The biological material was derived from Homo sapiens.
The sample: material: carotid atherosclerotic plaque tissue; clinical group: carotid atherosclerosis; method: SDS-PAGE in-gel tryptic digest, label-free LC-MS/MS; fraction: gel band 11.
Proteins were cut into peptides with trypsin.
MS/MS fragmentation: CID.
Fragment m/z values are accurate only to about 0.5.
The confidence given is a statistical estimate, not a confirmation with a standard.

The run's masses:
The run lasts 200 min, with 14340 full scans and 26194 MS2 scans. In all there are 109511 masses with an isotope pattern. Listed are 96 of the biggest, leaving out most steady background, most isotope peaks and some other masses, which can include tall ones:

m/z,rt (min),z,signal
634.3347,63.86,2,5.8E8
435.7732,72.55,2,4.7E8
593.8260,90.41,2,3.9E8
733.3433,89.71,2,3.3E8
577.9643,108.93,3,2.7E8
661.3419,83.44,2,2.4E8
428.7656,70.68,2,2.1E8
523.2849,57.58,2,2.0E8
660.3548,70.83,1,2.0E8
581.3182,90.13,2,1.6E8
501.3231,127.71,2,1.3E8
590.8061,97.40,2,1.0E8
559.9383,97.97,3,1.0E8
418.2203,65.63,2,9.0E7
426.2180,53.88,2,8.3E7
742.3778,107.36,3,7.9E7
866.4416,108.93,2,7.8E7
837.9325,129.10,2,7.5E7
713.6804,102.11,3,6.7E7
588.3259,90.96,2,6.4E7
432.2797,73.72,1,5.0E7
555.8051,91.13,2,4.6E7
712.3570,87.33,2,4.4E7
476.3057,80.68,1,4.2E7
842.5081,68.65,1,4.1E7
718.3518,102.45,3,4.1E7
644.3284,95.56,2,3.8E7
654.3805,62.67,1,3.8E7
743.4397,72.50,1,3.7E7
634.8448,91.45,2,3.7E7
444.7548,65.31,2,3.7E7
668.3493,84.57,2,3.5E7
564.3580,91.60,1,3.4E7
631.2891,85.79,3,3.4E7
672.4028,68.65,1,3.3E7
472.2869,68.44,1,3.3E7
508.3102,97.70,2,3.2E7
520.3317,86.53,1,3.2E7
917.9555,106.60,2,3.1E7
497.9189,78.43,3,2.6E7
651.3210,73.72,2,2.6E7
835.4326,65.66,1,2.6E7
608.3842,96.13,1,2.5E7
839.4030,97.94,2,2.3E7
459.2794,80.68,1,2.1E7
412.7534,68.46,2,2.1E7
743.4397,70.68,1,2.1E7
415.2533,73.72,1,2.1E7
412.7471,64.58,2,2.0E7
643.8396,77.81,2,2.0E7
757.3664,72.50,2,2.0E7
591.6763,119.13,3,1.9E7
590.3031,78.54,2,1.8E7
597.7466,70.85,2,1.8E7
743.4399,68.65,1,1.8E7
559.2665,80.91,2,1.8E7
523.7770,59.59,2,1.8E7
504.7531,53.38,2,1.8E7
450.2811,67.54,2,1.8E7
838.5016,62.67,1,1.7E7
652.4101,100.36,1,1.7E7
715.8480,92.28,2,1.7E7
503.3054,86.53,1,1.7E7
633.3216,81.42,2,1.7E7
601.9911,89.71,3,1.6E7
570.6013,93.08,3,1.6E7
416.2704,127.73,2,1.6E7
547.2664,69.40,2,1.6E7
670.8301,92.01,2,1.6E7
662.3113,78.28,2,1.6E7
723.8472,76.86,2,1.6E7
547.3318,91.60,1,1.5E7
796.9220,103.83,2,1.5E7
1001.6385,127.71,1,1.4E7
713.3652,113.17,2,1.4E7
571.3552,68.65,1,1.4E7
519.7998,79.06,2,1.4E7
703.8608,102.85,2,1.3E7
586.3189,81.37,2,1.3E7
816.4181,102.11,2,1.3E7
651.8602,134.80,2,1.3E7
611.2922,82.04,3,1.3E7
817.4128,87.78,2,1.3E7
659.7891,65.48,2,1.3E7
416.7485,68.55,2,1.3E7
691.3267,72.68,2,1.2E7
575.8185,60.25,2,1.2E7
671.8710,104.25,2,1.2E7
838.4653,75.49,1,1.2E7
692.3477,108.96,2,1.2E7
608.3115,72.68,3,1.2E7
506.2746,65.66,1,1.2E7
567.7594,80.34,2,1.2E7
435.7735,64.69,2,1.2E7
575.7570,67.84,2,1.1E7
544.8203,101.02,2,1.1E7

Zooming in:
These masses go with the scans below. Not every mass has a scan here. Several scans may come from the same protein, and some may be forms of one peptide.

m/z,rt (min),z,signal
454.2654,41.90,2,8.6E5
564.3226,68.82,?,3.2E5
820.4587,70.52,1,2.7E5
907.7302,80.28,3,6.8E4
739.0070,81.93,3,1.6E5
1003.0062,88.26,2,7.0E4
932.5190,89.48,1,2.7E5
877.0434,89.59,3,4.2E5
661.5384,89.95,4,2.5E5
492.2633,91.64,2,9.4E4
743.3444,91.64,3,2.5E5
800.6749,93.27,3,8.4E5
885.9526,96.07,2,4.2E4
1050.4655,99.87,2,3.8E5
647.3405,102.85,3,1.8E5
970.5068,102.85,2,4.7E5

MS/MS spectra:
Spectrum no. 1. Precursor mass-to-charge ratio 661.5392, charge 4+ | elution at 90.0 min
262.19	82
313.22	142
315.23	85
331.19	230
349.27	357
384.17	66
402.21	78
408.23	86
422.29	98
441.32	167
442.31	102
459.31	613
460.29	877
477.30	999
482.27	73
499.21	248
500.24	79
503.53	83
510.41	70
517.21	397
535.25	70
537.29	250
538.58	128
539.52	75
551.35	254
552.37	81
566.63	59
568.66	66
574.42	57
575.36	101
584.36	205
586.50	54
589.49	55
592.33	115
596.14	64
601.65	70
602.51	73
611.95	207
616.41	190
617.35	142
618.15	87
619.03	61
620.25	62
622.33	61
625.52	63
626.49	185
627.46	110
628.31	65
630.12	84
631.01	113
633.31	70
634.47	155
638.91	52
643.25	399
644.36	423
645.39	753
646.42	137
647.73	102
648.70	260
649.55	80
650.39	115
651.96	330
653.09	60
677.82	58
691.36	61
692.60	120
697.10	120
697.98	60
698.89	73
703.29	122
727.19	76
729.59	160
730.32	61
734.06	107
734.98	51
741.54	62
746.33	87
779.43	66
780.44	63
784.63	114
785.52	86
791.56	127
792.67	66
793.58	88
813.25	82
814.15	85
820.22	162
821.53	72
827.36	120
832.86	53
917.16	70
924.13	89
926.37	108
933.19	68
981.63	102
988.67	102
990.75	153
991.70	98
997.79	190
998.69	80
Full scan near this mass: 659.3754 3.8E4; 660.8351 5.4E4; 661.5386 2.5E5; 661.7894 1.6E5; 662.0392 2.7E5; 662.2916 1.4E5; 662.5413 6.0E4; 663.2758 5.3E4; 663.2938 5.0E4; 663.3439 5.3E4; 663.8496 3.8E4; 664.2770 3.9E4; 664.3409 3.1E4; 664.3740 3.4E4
Ions assigned: no ion series assigned
Proposed peptides: no peptide assigned

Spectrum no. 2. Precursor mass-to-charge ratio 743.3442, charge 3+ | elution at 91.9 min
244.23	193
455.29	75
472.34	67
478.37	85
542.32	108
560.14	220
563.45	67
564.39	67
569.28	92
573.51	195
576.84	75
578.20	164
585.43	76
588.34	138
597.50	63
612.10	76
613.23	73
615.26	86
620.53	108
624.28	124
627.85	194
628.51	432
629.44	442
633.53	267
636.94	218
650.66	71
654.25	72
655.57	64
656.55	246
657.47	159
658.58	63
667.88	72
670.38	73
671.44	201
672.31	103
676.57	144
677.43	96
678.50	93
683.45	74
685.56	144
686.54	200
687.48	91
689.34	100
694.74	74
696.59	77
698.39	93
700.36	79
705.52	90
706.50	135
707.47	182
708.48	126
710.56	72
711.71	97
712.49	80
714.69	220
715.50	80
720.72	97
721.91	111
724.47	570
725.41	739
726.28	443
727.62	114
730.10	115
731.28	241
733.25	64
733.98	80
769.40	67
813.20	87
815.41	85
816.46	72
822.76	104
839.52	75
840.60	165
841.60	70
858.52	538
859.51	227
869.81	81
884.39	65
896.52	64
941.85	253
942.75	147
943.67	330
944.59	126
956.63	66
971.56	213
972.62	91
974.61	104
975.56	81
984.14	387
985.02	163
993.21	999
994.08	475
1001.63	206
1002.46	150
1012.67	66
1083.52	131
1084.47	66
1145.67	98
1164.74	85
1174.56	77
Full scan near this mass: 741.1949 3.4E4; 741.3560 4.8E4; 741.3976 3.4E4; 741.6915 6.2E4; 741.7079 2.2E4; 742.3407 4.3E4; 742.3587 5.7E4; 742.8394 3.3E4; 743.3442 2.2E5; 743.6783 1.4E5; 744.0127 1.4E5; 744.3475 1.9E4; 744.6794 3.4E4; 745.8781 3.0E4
Ions assigned:
y2: 244.23
y4: 472.34
y5: 585.43
y6: 686.54
y8: 858.52
y9: 971.56
y10: 1145.67
y10^2+: 573.51
b6: 769.40
b7: 884.39
b8^2+: 478.37
b9: 1083.52
b9^2+: 542.32
b10^2+: 629.44
b14^2+: 822.76
b16^2+: 943.67
b17^2+: 993.21
y4-17: 455.29
b17-18^2+: 984.14
y6 iso1: 687.48
y8 iso1: 859.51
y9 iso1: 972.62
b9 iso1: 1084.47
Proposed peptides: {"KC[+57.0215]SYTEDAQC[+71.0371]IDGTIEVPK": "strong"}

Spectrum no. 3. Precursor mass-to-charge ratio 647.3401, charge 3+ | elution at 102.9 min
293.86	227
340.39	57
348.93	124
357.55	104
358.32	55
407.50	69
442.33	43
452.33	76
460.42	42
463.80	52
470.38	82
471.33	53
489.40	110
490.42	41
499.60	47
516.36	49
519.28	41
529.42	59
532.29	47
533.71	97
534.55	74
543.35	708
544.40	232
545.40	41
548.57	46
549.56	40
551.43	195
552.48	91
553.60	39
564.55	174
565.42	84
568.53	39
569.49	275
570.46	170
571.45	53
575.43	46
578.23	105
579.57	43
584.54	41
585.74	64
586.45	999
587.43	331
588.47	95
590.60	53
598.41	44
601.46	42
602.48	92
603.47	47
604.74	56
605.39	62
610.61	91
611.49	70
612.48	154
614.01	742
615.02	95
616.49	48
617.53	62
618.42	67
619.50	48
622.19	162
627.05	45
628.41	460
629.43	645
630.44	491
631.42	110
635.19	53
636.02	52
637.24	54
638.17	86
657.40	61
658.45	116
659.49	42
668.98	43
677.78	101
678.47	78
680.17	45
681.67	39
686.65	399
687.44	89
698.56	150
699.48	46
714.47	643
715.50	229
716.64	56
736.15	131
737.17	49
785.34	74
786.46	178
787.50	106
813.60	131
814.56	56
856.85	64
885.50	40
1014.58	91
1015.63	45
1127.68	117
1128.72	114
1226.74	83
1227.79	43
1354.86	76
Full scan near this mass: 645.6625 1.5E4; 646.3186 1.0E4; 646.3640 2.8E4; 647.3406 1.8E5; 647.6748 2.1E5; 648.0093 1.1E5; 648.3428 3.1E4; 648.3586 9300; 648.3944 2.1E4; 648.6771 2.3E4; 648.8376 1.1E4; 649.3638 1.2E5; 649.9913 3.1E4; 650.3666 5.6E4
Ions assigned:
y8: 813.60
y12^2+: 586.45
y14^2+: 686.65
b5: 569.49
b11: 1127.68
b11^2+: 564.55
y7-18: 698.56
b5-18: 551.43
b5-18 iso1: 552.48
y8 iso1: 814.56
Proposed peptides: {"RELLGLSDEGGPKSEGAPK": "strong"}

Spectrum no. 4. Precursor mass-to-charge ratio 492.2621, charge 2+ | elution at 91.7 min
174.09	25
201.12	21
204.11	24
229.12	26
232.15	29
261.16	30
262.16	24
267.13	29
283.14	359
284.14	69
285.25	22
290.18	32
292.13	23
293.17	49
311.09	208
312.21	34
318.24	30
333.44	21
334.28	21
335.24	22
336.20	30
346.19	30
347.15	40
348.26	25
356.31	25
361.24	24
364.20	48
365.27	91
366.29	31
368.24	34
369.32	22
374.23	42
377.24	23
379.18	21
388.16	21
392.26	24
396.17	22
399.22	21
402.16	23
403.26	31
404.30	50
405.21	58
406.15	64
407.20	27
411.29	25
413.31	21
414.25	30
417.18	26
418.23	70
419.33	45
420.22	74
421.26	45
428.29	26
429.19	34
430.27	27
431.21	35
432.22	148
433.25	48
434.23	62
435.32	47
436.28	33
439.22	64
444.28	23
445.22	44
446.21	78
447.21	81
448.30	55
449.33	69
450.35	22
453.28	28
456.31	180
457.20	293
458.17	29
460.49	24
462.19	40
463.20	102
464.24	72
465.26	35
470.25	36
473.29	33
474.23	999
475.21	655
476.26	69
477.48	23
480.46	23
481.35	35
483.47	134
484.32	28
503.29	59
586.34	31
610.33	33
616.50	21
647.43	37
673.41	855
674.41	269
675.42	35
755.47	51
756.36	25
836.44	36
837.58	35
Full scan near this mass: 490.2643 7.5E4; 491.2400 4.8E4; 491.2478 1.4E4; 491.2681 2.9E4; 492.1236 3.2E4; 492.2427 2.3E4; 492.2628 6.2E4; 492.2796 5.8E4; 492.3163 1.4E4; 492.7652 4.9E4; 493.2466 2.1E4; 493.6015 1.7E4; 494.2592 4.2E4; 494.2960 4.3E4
Ions assigned:
y2: 261.16
y3: 374.23
y4: 503.29
y6: 673.41
y7: 836.44
b2: 311.09
b3: 368.24
b4: 481.35
b5: 610.33
b2-18: 293.17
b4-18: 463.20
a2: 283.14
p-18^2+: 483.47
y6 iso1: 674.41
Proposed peptides: {"FYGLEINK": "very strong"}

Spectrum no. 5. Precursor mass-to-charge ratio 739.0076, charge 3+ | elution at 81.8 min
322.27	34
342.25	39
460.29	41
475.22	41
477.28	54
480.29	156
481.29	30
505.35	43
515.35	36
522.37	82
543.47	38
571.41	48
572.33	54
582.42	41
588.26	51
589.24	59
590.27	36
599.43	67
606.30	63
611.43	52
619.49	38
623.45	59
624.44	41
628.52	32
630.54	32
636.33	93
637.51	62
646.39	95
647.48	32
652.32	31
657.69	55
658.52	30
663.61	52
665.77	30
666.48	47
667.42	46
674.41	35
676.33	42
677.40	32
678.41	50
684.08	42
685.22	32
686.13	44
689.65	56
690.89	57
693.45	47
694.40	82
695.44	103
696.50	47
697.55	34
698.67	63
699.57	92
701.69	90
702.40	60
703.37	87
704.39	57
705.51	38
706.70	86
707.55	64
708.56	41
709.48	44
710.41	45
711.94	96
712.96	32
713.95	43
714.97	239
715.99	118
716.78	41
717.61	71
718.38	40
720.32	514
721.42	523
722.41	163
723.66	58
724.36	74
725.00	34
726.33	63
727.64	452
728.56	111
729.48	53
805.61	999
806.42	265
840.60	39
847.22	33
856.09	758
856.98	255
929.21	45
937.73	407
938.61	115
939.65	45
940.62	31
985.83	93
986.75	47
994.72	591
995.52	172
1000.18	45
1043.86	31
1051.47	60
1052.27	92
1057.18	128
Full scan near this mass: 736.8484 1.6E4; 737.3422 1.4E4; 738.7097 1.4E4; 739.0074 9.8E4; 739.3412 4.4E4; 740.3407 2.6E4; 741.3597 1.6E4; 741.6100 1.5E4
Ions assigned:
y4: 522.37
y11^2+: 699.57
y13^2+: 805.61
y14^2+: 856.09
y15^2+: 937.73
y16^2+: 994.72
y17^3+: 701.69
b5: 606.30
b6: 703.37
Proposed peptides: {"INNYTPDM[+15.9949]NREDVDYAIR": "very strong"}

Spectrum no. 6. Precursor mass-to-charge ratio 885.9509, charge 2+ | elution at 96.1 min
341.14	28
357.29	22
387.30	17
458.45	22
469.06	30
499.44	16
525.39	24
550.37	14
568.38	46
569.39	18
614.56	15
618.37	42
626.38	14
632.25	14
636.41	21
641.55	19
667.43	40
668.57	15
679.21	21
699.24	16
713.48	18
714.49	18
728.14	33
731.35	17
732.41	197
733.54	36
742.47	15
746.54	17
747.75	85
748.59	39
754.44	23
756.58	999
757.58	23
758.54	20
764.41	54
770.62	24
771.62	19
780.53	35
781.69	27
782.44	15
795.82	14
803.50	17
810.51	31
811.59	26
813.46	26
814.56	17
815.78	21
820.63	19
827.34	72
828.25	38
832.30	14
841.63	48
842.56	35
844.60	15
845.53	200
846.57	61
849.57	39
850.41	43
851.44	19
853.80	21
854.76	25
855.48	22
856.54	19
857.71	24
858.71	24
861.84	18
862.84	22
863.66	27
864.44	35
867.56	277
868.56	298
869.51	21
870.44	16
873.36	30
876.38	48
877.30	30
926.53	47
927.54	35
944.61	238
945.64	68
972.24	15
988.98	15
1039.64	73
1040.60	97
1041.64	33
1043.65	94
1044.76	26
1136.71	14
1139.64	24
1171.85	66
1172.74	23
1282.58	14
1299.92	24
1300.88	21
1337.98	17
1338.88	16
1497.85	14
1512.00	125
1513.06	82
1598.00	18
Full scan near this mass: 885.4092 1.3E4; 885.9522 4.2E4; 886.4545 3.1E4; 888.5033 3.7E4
Ions assigned:
y3: 387.30
y4: 458.45
y5: 618.37
y6: 732.41
y7: 845.53
y8: 944.61
y9: 1043.65
y10: 1171.85
y11: 1299.92
y13: 1512.00
y13^2+: 756.58
b3: 357.29
b7: 827.34
b8: 926.53
b9: 1039.64
y13-18^2+: 747.75
y6 iso1: 733.54
b7 iso1: 828.25
y7 iso1: 846.57
y8 iso1: 945.64
y9 iso1: 1044.76
y10 iso1: 1172.74
y11 iso1: 1300.88
y13 iso1: 1513.06
Proposed peptides: {"MQPDQQVVINC[+57.0215]AIVR": "very strong"}

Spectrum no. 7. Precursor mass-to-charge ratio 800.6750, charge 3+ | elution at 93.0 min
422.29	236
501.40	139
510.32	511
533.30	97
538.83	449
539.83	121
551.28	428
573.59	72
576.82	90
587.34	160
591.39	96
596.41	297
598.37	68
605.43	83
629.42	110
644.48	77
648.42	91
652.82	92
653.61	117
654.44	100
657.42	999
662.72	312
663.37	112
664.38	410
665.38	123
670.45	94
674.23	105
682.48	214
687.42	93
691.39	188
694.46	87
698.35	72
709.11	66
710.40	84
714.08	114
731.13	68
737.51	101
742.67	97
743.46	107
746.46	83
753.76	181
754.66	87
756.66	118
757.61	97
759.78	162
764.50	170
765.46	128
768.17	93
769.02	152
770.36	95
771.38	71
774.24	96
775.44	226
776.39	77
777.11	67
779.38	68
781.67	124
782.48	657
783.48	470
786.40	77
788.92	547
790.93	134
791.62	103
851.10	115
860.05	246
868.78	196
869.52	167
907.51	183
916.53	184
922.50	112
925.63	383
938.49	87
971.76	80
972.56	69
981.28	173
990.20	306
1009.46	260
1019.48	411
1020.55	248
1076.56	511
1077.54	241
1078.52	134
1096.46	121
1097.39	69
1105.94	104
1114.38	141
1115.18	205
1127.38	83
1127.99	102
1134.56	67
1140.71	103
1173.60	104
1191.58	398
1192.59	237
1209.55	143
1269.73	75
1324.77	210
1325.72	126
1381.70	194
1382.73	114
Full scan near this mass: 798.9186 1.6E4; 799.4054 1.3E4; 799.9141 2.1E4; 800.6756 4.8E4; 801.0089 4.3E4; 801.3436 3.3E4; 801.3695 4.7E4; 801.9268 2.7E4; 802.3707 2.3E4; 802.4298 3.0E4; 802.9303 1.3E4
Ions assigned:
y3: 422.29
y4: 551.28
y5: 664.38
y7: 922.50
y8: 1019.48
y8^2+: 510.32
y9: 1076.56
y9^2+: 538.83
y10: 1191.58
y11^2+: 652.82
y20^3+: 777.11
b9: 1009.46
b10: 1096.46
b11: 1209.55
b11^2+: 605.43
b12^2+: 662.72
b13: 1381.70
b13^2+: 691.39
b17^2+: 925.63
b18^2+: 990.20
y4-18: 533.30
y6-18: 775.44
b13-18^2+: 682.48
b16-18^2+: 860.05
y10^2+ or b11-18^2+: 596.41
y5 iso1: 665.38
y8 iso1: 1020.55
y9 iso1: 1077.54
b10 iso1: 1097.39
y10 iso1: 1192.59
b13 iso1: 1382.73
Proposed peptides: {"ATFGC[+57.0215]HDGYSLDGPEEIEC[+71.0371]TK": "moderate"}

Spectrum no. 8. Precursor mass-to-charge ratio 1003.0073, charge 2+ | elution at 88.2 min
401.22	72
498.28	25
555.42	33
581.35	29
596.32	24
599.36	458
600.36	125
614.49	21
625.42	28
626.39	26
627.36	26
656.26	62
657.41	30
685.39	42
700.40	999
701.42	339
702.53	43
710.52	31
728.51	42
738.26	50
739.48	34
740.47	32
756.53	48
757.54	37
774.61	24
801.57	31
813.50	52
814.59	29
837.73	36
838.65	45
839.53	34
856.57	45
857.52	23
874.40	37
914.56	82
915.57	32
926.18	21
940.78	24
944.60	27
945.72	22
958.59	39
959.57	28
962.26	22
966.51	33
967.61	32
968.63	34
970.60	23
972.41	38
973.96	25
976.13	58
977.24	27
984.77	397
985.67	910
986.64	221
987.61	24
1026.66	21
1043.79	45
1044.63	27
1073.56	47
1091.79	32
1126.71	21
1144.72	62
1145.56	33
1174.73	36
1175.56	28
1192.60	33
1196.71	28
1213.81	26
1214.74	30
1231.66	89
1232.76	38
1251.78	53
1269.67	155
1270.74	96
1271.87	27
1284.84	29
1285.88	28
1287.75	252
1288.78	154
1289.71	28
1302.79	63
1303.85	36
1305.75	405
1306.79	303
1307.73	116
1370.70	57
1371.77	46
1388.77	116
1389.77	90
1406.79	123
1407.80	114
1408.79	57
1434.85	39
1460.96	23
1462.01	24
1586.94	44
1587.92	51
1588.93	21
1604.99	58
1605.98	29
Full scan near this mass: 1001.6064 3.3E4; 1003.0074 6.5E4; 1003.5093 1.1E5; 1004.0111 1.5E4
Ions assigned:
y3: 401.22
y5: 599.36
y6: 700.40
y7: 813.50
y8: 914.56
y10: 1144.72
y11: 1231.66
y12: 1302.79
b9: 774.61
b13: 1192.60
b14: 1305.75
b15: 1406.79
b17: 1604.99
y5-18: 581.35
y9-17: 1026.66
y10-18: 1126.71
y11-17: 1214.74
b8-18: 685.39
b9-18: 756.53
b11-18: 944.60
b12-18: 1073.56
b14-18: 1287.75
b15-18: 1388.77
b17-18: 1586.94
y5 iso1: 600.36
y6 iso1: 701.42
y7 iso1: 814.59
y8 iso1: 915.57
y10 iso1: 1145.56
y11 iso1: 1232.76
b14-18 iso1: 1288.78
y12 iso1: 1303.85
b14 iso1: 1306.79
b15-18 iso1: 1389.77
b15 iso1: 1407.80
b17 iso1: 1605.98
Proposed peptides: {"TTSLAASAASTETLTPTPER": "very strong"}

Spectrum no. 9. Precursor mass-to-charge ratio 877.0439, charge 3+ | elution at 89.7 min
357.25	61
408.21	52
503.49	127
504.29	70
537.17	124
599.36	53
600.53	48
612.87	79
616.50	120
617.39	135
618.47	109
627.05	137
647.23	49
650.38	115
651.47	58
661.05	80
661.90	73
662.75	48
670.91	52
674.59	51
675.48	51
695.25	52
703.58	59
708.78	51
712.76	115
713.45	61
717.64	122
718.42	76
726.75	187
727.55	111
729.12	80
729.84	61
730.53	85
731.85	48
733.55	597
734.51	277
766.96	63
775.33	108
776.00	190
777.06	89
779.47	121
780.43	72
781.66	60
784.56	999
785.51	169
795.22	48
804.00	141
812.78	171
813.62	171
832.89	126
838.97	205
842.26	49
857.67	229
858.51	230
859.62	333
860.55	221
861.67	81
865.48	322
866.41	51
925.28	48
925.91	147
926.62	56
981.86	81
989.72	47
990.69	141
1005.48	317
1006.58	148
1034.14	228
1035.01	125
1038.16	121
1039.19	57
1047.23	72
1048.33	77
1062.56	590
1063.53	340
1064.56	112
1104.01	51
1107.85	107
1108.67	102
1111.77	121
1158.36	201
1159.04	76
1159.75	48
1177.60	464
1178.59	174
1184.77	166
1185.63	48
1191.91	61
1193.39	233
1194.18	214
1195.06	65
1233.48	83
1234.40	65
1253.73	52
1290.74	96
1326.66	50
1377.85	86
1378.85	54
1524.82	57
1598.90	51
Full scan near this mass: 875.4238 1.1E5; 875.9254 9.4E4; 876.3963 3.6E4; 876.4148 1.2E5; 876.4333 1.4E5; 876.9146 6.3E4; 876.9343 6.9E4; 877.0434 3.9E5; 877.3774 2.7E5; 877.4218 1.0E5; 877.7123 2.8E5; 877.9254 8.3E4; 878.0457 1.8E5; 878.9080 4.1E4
Ions assigned:
y3: 408.21
y4: 537.17
y5: 650.38
y6: 779.47
y8: 1005.48
y8^2+: 503.49
y9: 1062.56
y10: 1177.60
y11: 1290.74
y12: 1377.85
y18^2+: 1034.14
y19^2+: 1107.85
y20^2+: 1158.36
y21^2+: 1193.39
y22^3+: 838.97
b11^2+: 627.05
b13^2+: 726.75
b14^2+: 784.56
b15^2+: 812.78
b18^2+: 990.69
b19^2+: 1047.23
b20^2+: 1111.77
y21-18^2+: 1184.77
b15-18^2+: 804.00
b19-18^2+: 1038.16
y5 iso1: 651.47
y8 iso1: 1006.58
y9 iso1: 1063.53
y10 iso1: 1178.59
y12 iso1: 1378.85
Proposed peptides: {"DKATFGC[+57.0215]HDGYSLDGPEEIEC[+57.0215]TK": "very strong"}

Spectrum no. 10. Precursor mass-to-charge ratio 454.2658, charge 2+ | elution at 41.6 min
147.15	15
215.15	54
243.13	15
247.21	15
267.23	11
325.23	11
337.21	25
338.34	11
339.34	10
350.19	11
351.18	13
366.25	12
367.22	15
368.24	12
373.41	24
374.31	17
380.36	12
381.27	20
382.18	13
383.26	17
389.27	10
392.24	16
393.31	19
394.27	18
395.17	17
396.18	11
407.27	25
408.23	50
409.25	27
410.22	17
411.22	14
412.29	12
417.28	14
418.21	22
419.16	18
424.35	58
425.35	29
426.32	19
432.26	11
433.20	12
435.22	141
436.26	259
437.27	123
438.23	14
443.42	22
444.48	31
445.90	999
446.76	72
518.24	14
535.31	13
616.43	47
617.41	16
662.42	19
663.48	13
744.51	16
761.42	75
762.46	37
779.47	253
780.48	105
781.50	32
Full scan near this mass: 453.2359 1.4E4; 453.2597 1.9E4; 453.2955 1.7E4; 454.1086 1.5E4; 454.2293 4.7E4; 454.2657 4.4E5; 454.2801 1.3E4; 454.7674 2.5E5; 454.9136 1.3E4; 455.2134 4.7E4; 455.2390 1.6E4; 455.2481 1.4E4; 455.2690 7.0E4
Ions assigned:
y3: 373.41
y5: 616.43
y6: 779.47
y5 iso1: 617.41
y6 iso1: 780.48
Proposed peptides: {"KYNELLK": "weak"}

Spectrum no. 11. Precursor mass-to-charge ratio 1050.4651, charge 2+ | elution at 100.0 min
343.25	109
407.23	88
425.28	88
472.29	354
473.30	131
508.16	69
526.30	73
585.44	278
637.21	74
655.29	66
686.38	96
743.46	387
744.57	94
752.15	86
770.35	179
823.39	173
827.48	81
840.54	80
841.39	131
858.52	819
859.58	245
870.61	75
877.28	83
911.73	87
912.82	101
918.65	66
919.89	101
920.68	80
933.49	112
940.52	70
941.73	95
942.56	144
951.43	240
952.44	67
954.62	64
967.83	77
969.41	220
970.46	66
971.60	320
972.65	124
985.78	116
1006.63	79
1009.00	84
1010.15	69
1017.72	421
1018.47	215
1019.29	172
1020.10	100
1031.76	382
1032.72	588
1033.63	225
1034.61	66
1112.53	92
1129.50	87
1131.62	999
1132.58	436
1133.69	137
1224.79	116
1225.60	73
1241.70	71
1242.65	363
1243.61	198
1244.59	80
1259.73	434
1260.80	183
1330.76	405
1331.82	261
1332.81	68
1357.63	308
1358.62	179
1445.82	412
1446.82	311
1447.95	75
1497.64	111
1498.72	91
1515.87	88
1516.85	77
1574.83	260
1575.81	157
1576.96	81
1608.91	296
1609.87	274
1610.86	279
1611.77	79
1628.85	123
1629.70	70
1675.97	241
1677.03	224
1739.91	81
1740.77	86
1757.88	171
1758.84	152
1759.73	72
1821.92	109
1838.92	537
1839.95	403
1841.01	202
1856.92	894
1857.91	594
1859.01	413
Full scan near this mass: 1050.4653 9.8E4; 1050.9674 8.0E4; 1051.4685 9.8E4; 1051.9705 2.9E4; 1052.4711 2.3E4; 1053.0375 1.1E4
Relative to scan 2, this peptide measures about 128.10 Da lighter. Shared peaks include that scan's y4, y5, y6, y8 and y9.
Ions assigned:
y3: 343.25
y4: 472.29
y5: 585.44
y6: 686.38
y7: 743.46
y8: 858.52
y9: 971.60
y10: 1131.62
y11: 1259.73
y12: 1330.76
y13: 1445.82
y14: 1574.83
y15: 1675.97
y16: 1838.92
b3: 425.28
b4: 526.30
b5: 655.29
b6: 770.35
b7: 841.39
b8: 969.41
b9: 1129.50
b11: 1357.63
b14: 1628.85
b15: 1757.88
b16: 1856.92
y8-18: 840.54
y9-17: 954.62
y11-18: 1241.70
y16-17: 1821.92
b3-18: 407.23
b4-18: 508.16
b5-18: 637.21
b7-18: 823.39
b8-18: 951.43
b9-17: 1112.53
b13-18: 1497.64
b10 or y11-17: 1242.65
y4 iso1: 473.30
y7 iso1: 744.57
y8 iso1: 859.58
b8 iso1: 970.46
y9 iso1: 972.65
y10 iso1: 1132.58
y11 iso1: 1260.80
y12 iso1: 1331.82
b11 iso1: 1358.62
y13 iso1: 1446.82
b13-18 iso1: 1498.72
y14 iso1: 1575.81
b14 iso1: 1629.70
y15 iso1: 1677.03
b15 iso1: 1758.84
y16 iso1: 1839.95
b16 iso1: 1857.91
Proposed peptides: {"C[+71.0371]SYTEDAQC[+57.0215]IDGTIEVPK": "moderate"}

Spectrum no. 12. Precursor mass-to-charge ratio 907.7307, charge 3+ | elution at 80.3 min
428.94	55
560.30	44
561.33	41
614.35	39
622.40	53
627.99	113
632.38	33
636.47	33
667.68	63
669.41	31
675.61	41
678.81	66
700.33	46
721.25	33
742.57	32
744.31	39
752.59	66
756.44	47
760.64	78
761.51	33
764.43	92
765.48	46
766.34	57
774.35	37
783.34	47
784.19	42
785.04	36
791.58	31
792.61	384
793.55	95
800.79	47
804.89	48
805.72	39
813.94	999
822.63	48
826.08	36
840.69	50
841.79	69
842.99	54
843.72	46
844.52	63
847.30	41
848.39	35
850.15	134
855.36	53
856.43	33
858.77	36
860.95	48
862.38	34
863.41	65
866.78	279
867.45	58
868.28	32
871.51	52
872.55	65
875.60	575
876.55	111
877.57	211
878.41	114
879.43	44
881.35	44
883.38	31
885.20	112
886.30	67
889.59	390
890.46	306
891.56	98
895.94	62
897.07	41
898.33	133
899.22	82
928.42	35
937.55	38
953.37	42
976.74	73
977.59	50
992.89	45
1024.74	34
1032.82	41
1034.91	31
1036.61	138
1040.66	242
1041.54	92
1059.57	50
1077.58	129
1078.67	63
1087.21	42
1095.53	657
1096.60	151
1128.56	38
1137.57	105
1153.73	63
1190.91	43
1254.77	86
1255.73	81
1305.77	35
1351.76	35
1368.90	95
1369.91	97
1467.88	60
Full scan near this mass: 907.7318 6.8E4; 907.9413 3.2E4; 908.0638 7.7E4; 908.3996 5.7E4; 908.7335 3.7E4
Ions assigned:
y11: 1254.77
y11^2+: 627.99
y14^2+: 813.94
y16^2+: 928.42
y18^2+: 1036.61
y20^2+: 1137.57
b11: 1095.53
y6-17: 764.43
b11-18: 1077.58
b11-18 iso1: 1078.67
b11 iso1: 1096.60
y11 iso1: 1255.73
Proposed peptides: {"SSSSVTTSETQPC[+71.0371]TPSSSDYSDLQR": "weak"}

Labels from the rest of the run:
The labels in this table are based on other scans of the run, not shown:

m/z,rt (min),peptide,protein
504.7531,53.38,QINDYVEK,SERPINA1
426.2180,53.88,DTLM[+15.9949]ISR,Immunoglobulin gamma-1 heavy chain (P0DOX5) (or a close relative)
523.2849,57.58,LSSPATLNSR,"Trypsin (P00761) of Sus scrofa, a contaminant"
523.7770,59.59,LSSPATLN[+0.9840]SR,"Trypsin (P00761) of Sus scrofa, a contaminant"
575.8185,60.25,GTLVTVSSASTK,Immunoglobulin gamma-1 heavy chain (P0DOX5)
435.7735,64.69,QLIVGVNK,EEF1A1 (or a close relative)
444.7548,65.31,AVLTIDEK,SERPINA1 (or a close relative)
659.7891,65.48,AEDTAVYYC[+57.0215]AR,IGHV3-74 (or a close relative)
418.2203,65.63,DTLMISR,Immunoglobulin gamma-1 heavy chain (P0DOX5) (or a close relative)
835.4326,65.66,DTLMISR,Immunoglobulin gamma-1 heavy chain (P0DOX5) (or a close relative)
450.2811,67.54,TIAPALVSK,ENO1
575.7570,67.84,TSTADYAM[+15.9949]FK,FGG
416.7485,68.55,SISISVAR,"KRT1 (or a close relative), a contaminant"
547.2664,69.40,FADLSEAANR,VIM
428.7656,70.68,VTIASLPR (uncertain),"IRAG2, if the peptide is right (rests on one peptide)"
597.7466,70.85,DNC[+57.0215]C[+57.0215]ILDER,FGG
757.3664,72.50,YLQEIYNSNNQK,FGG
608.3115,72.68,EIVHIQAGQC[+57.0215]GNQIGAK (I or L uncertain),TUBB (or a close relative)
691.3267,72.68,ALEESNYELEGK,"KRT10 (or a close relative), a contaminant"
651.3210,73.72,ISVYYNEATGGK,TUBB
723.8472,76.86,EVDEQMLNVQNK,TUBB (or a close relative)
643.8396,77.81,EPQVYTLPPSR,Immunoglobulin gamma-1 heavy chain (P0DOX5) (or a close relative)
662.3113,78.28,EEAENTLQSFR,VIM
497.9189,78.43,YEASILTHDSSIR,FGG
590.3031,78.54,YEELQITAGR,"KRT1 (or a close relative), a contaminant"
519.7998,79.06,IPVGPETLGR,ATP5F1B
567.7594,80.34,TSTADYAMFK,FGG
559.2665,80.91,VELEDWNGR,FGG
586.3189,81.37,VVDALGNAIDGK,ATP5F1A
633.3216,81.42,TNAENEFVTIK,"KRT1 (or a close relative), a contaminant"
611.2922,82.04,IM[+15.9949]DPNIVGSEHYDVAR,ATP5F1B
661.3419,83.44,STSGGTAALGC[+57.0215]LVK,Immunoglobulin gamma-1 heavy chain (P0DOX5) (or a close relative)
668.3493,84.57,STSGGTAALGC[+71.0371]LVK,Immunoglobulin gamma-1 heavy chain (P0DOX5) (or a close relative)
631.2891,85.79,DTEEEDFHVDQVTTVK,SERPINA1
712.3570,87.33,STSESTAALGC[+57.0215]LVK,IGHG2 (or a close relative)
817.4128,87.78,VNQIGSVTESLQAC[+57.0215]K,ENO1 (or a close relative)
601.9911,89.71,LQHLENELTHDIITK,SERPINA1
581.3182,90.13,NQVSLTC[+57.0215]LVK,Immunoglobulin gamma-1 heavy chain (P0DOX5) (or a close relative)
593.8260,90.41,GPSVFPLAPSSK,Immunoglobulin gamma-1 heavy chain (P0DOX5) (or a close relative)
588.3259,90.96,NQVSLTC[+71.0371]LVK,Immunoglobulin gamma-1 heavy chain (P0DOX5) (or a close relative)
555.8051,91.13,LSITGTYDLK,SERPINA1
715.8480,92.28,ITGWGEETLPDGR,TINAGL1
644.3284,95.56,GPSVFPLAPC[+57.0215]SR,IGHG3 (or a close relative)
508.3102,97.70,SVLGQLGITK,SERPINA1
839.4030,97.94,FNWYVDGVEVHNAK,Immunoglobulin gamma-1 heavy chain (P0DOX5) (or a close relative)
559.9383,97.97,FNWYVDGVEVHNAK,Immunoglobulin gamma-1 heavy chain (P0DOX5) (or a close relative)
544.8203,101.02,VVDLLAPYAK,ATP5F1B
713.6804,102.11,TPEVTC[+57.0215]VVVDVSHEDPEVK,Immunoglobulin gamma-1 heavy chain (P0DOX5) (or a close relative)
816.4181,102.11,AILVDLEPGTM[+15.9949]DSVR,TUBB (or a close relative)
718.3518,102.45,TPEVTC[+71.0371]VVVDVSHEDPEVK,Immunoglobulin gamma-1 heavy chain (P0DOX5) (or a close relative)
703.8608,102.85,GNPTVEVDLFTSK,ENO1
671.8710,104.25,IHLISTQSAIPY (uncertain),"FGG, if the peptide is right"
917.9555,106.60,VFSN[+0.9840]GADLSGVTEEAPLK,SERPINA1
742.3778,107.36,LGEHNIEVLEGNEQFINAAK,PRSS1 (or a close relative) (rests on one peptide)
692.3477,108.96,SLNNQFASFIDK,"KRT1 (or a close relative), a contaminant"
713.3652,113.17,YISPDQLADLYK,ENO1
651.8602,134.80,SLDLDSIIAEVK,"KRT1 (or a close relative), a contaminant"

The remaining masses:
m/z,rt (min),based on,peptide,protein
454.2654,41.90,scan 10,KYNELLK (uncertain),"CLU, if the peptide is right"
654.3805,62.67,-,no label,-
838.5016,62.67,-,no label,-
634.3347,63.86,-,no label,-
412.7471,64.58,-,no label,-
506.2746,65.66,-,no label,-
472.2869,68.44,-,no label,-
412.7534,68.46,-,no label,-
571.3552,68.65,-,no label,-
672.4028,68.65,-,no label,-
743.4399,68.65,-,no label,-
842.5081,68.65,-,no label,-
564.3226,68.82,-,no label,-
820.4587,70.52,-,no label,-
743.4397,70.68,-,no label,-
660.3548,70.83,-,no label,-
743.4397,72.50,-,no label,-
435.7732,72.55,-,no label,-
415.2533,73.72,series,"likely a PEG-type polymer or detergent, in a series with steps of C2H4O",-
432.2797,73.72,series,"likely a PEG-type polymer or detergent, in a series with steps of C2H4O",-
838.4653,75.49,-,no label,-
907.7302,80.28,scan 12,SSSSVTTSETQPC[+71.0371]TPSSSDYSDLQR (only a guess),"VASP, if the peptide is right"
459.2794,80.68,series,"likely a PEG-type polymer or detergent, in a series with steps of C2H4O",-
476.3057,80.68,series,"likely a PEG-type polymer or detergent, in a series with steps of C2H4O",-
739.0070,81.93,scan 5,INNYTPDM[+15.9949]NREDVDYAIR,MMP12
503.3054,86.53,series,"likely a PEG-type polymer or detergent, in a series with steps of C2H4O",-
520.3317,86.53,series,"likely a PEG-type polymer or detergent, in a series with steps of C2H4O",-
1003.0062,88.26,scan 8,TTSLAASAASTETLTPTPER,PSTPIP1
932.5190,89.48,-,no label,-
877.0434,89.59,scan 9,DKATFGC[+57.0215]HDGYSLDGPEEIEC[+57.0215]TK,APOH
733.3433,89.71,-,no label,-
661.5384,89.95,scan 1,no label,-
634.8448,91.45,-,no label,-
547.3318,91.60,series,"likely a PEG-type polymer or detergent, in a series with steps of C2H4O",-
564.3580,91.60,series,"likely a PEG-type polymer or detergent, in a series with steps of C2H4O",-
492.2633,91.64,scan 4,FYGLEINK,MMP12
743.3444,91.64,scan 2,KC[+57.0215]SYTEDAQC[+71.0371]IDGTIEVPK,APOH
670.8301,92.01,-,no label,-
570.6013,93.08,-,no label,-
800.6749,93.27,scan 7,ATFGC[+57.0215]HDGYSLDGPEEIEC[+71.0371]TK (uncertain),"APOH, if the peptide is right"
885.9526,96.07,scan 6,MQPDQQVVINC[+57.0215]AIVR,VASP
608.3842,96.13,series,"likely a PEG-type polymer or detergent, in a series with steps of C2H4O",-
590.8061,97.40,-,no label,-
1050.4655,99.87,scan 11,C[+71.0371]SYTEDAQC[+57.0215]IDGTIEVPK (uncertain),"APOH, if the peptide is right"
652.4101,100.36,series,"likely a PEG-type polymer or detergent, in a series with steps of C2H4O",-
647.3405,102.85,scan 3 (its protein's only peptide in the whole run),RELLGLSDEGGPKSEGAPK,GARNL3 (rests on one peptide)
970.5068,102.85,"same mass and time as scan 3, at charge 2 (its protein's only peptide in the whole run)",RELLGLSDEGGPKSEGAPK,GARNL3 (rests on one peptide)
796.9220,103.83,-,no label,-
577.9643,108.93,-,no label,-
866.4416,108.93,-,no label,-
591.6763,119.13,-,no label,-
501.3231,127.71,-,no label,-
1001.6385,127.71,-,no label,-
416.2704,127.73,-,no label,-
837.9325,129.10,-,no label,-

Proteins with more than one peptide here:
- Scans 2 and 9: 2 peptides of Beta-2-glycoprotein 1 (APOH, P02749). These scans cover residues 228-250 and 306-324 of its 345 residues. Scans 7 and 11 may belong here too.
- Scans 4 and 5: 2 peptides of Macrophage metalloelastase (MMP12, P39900). These scans cover residues 40-47 and 118-135 of its 470 residues.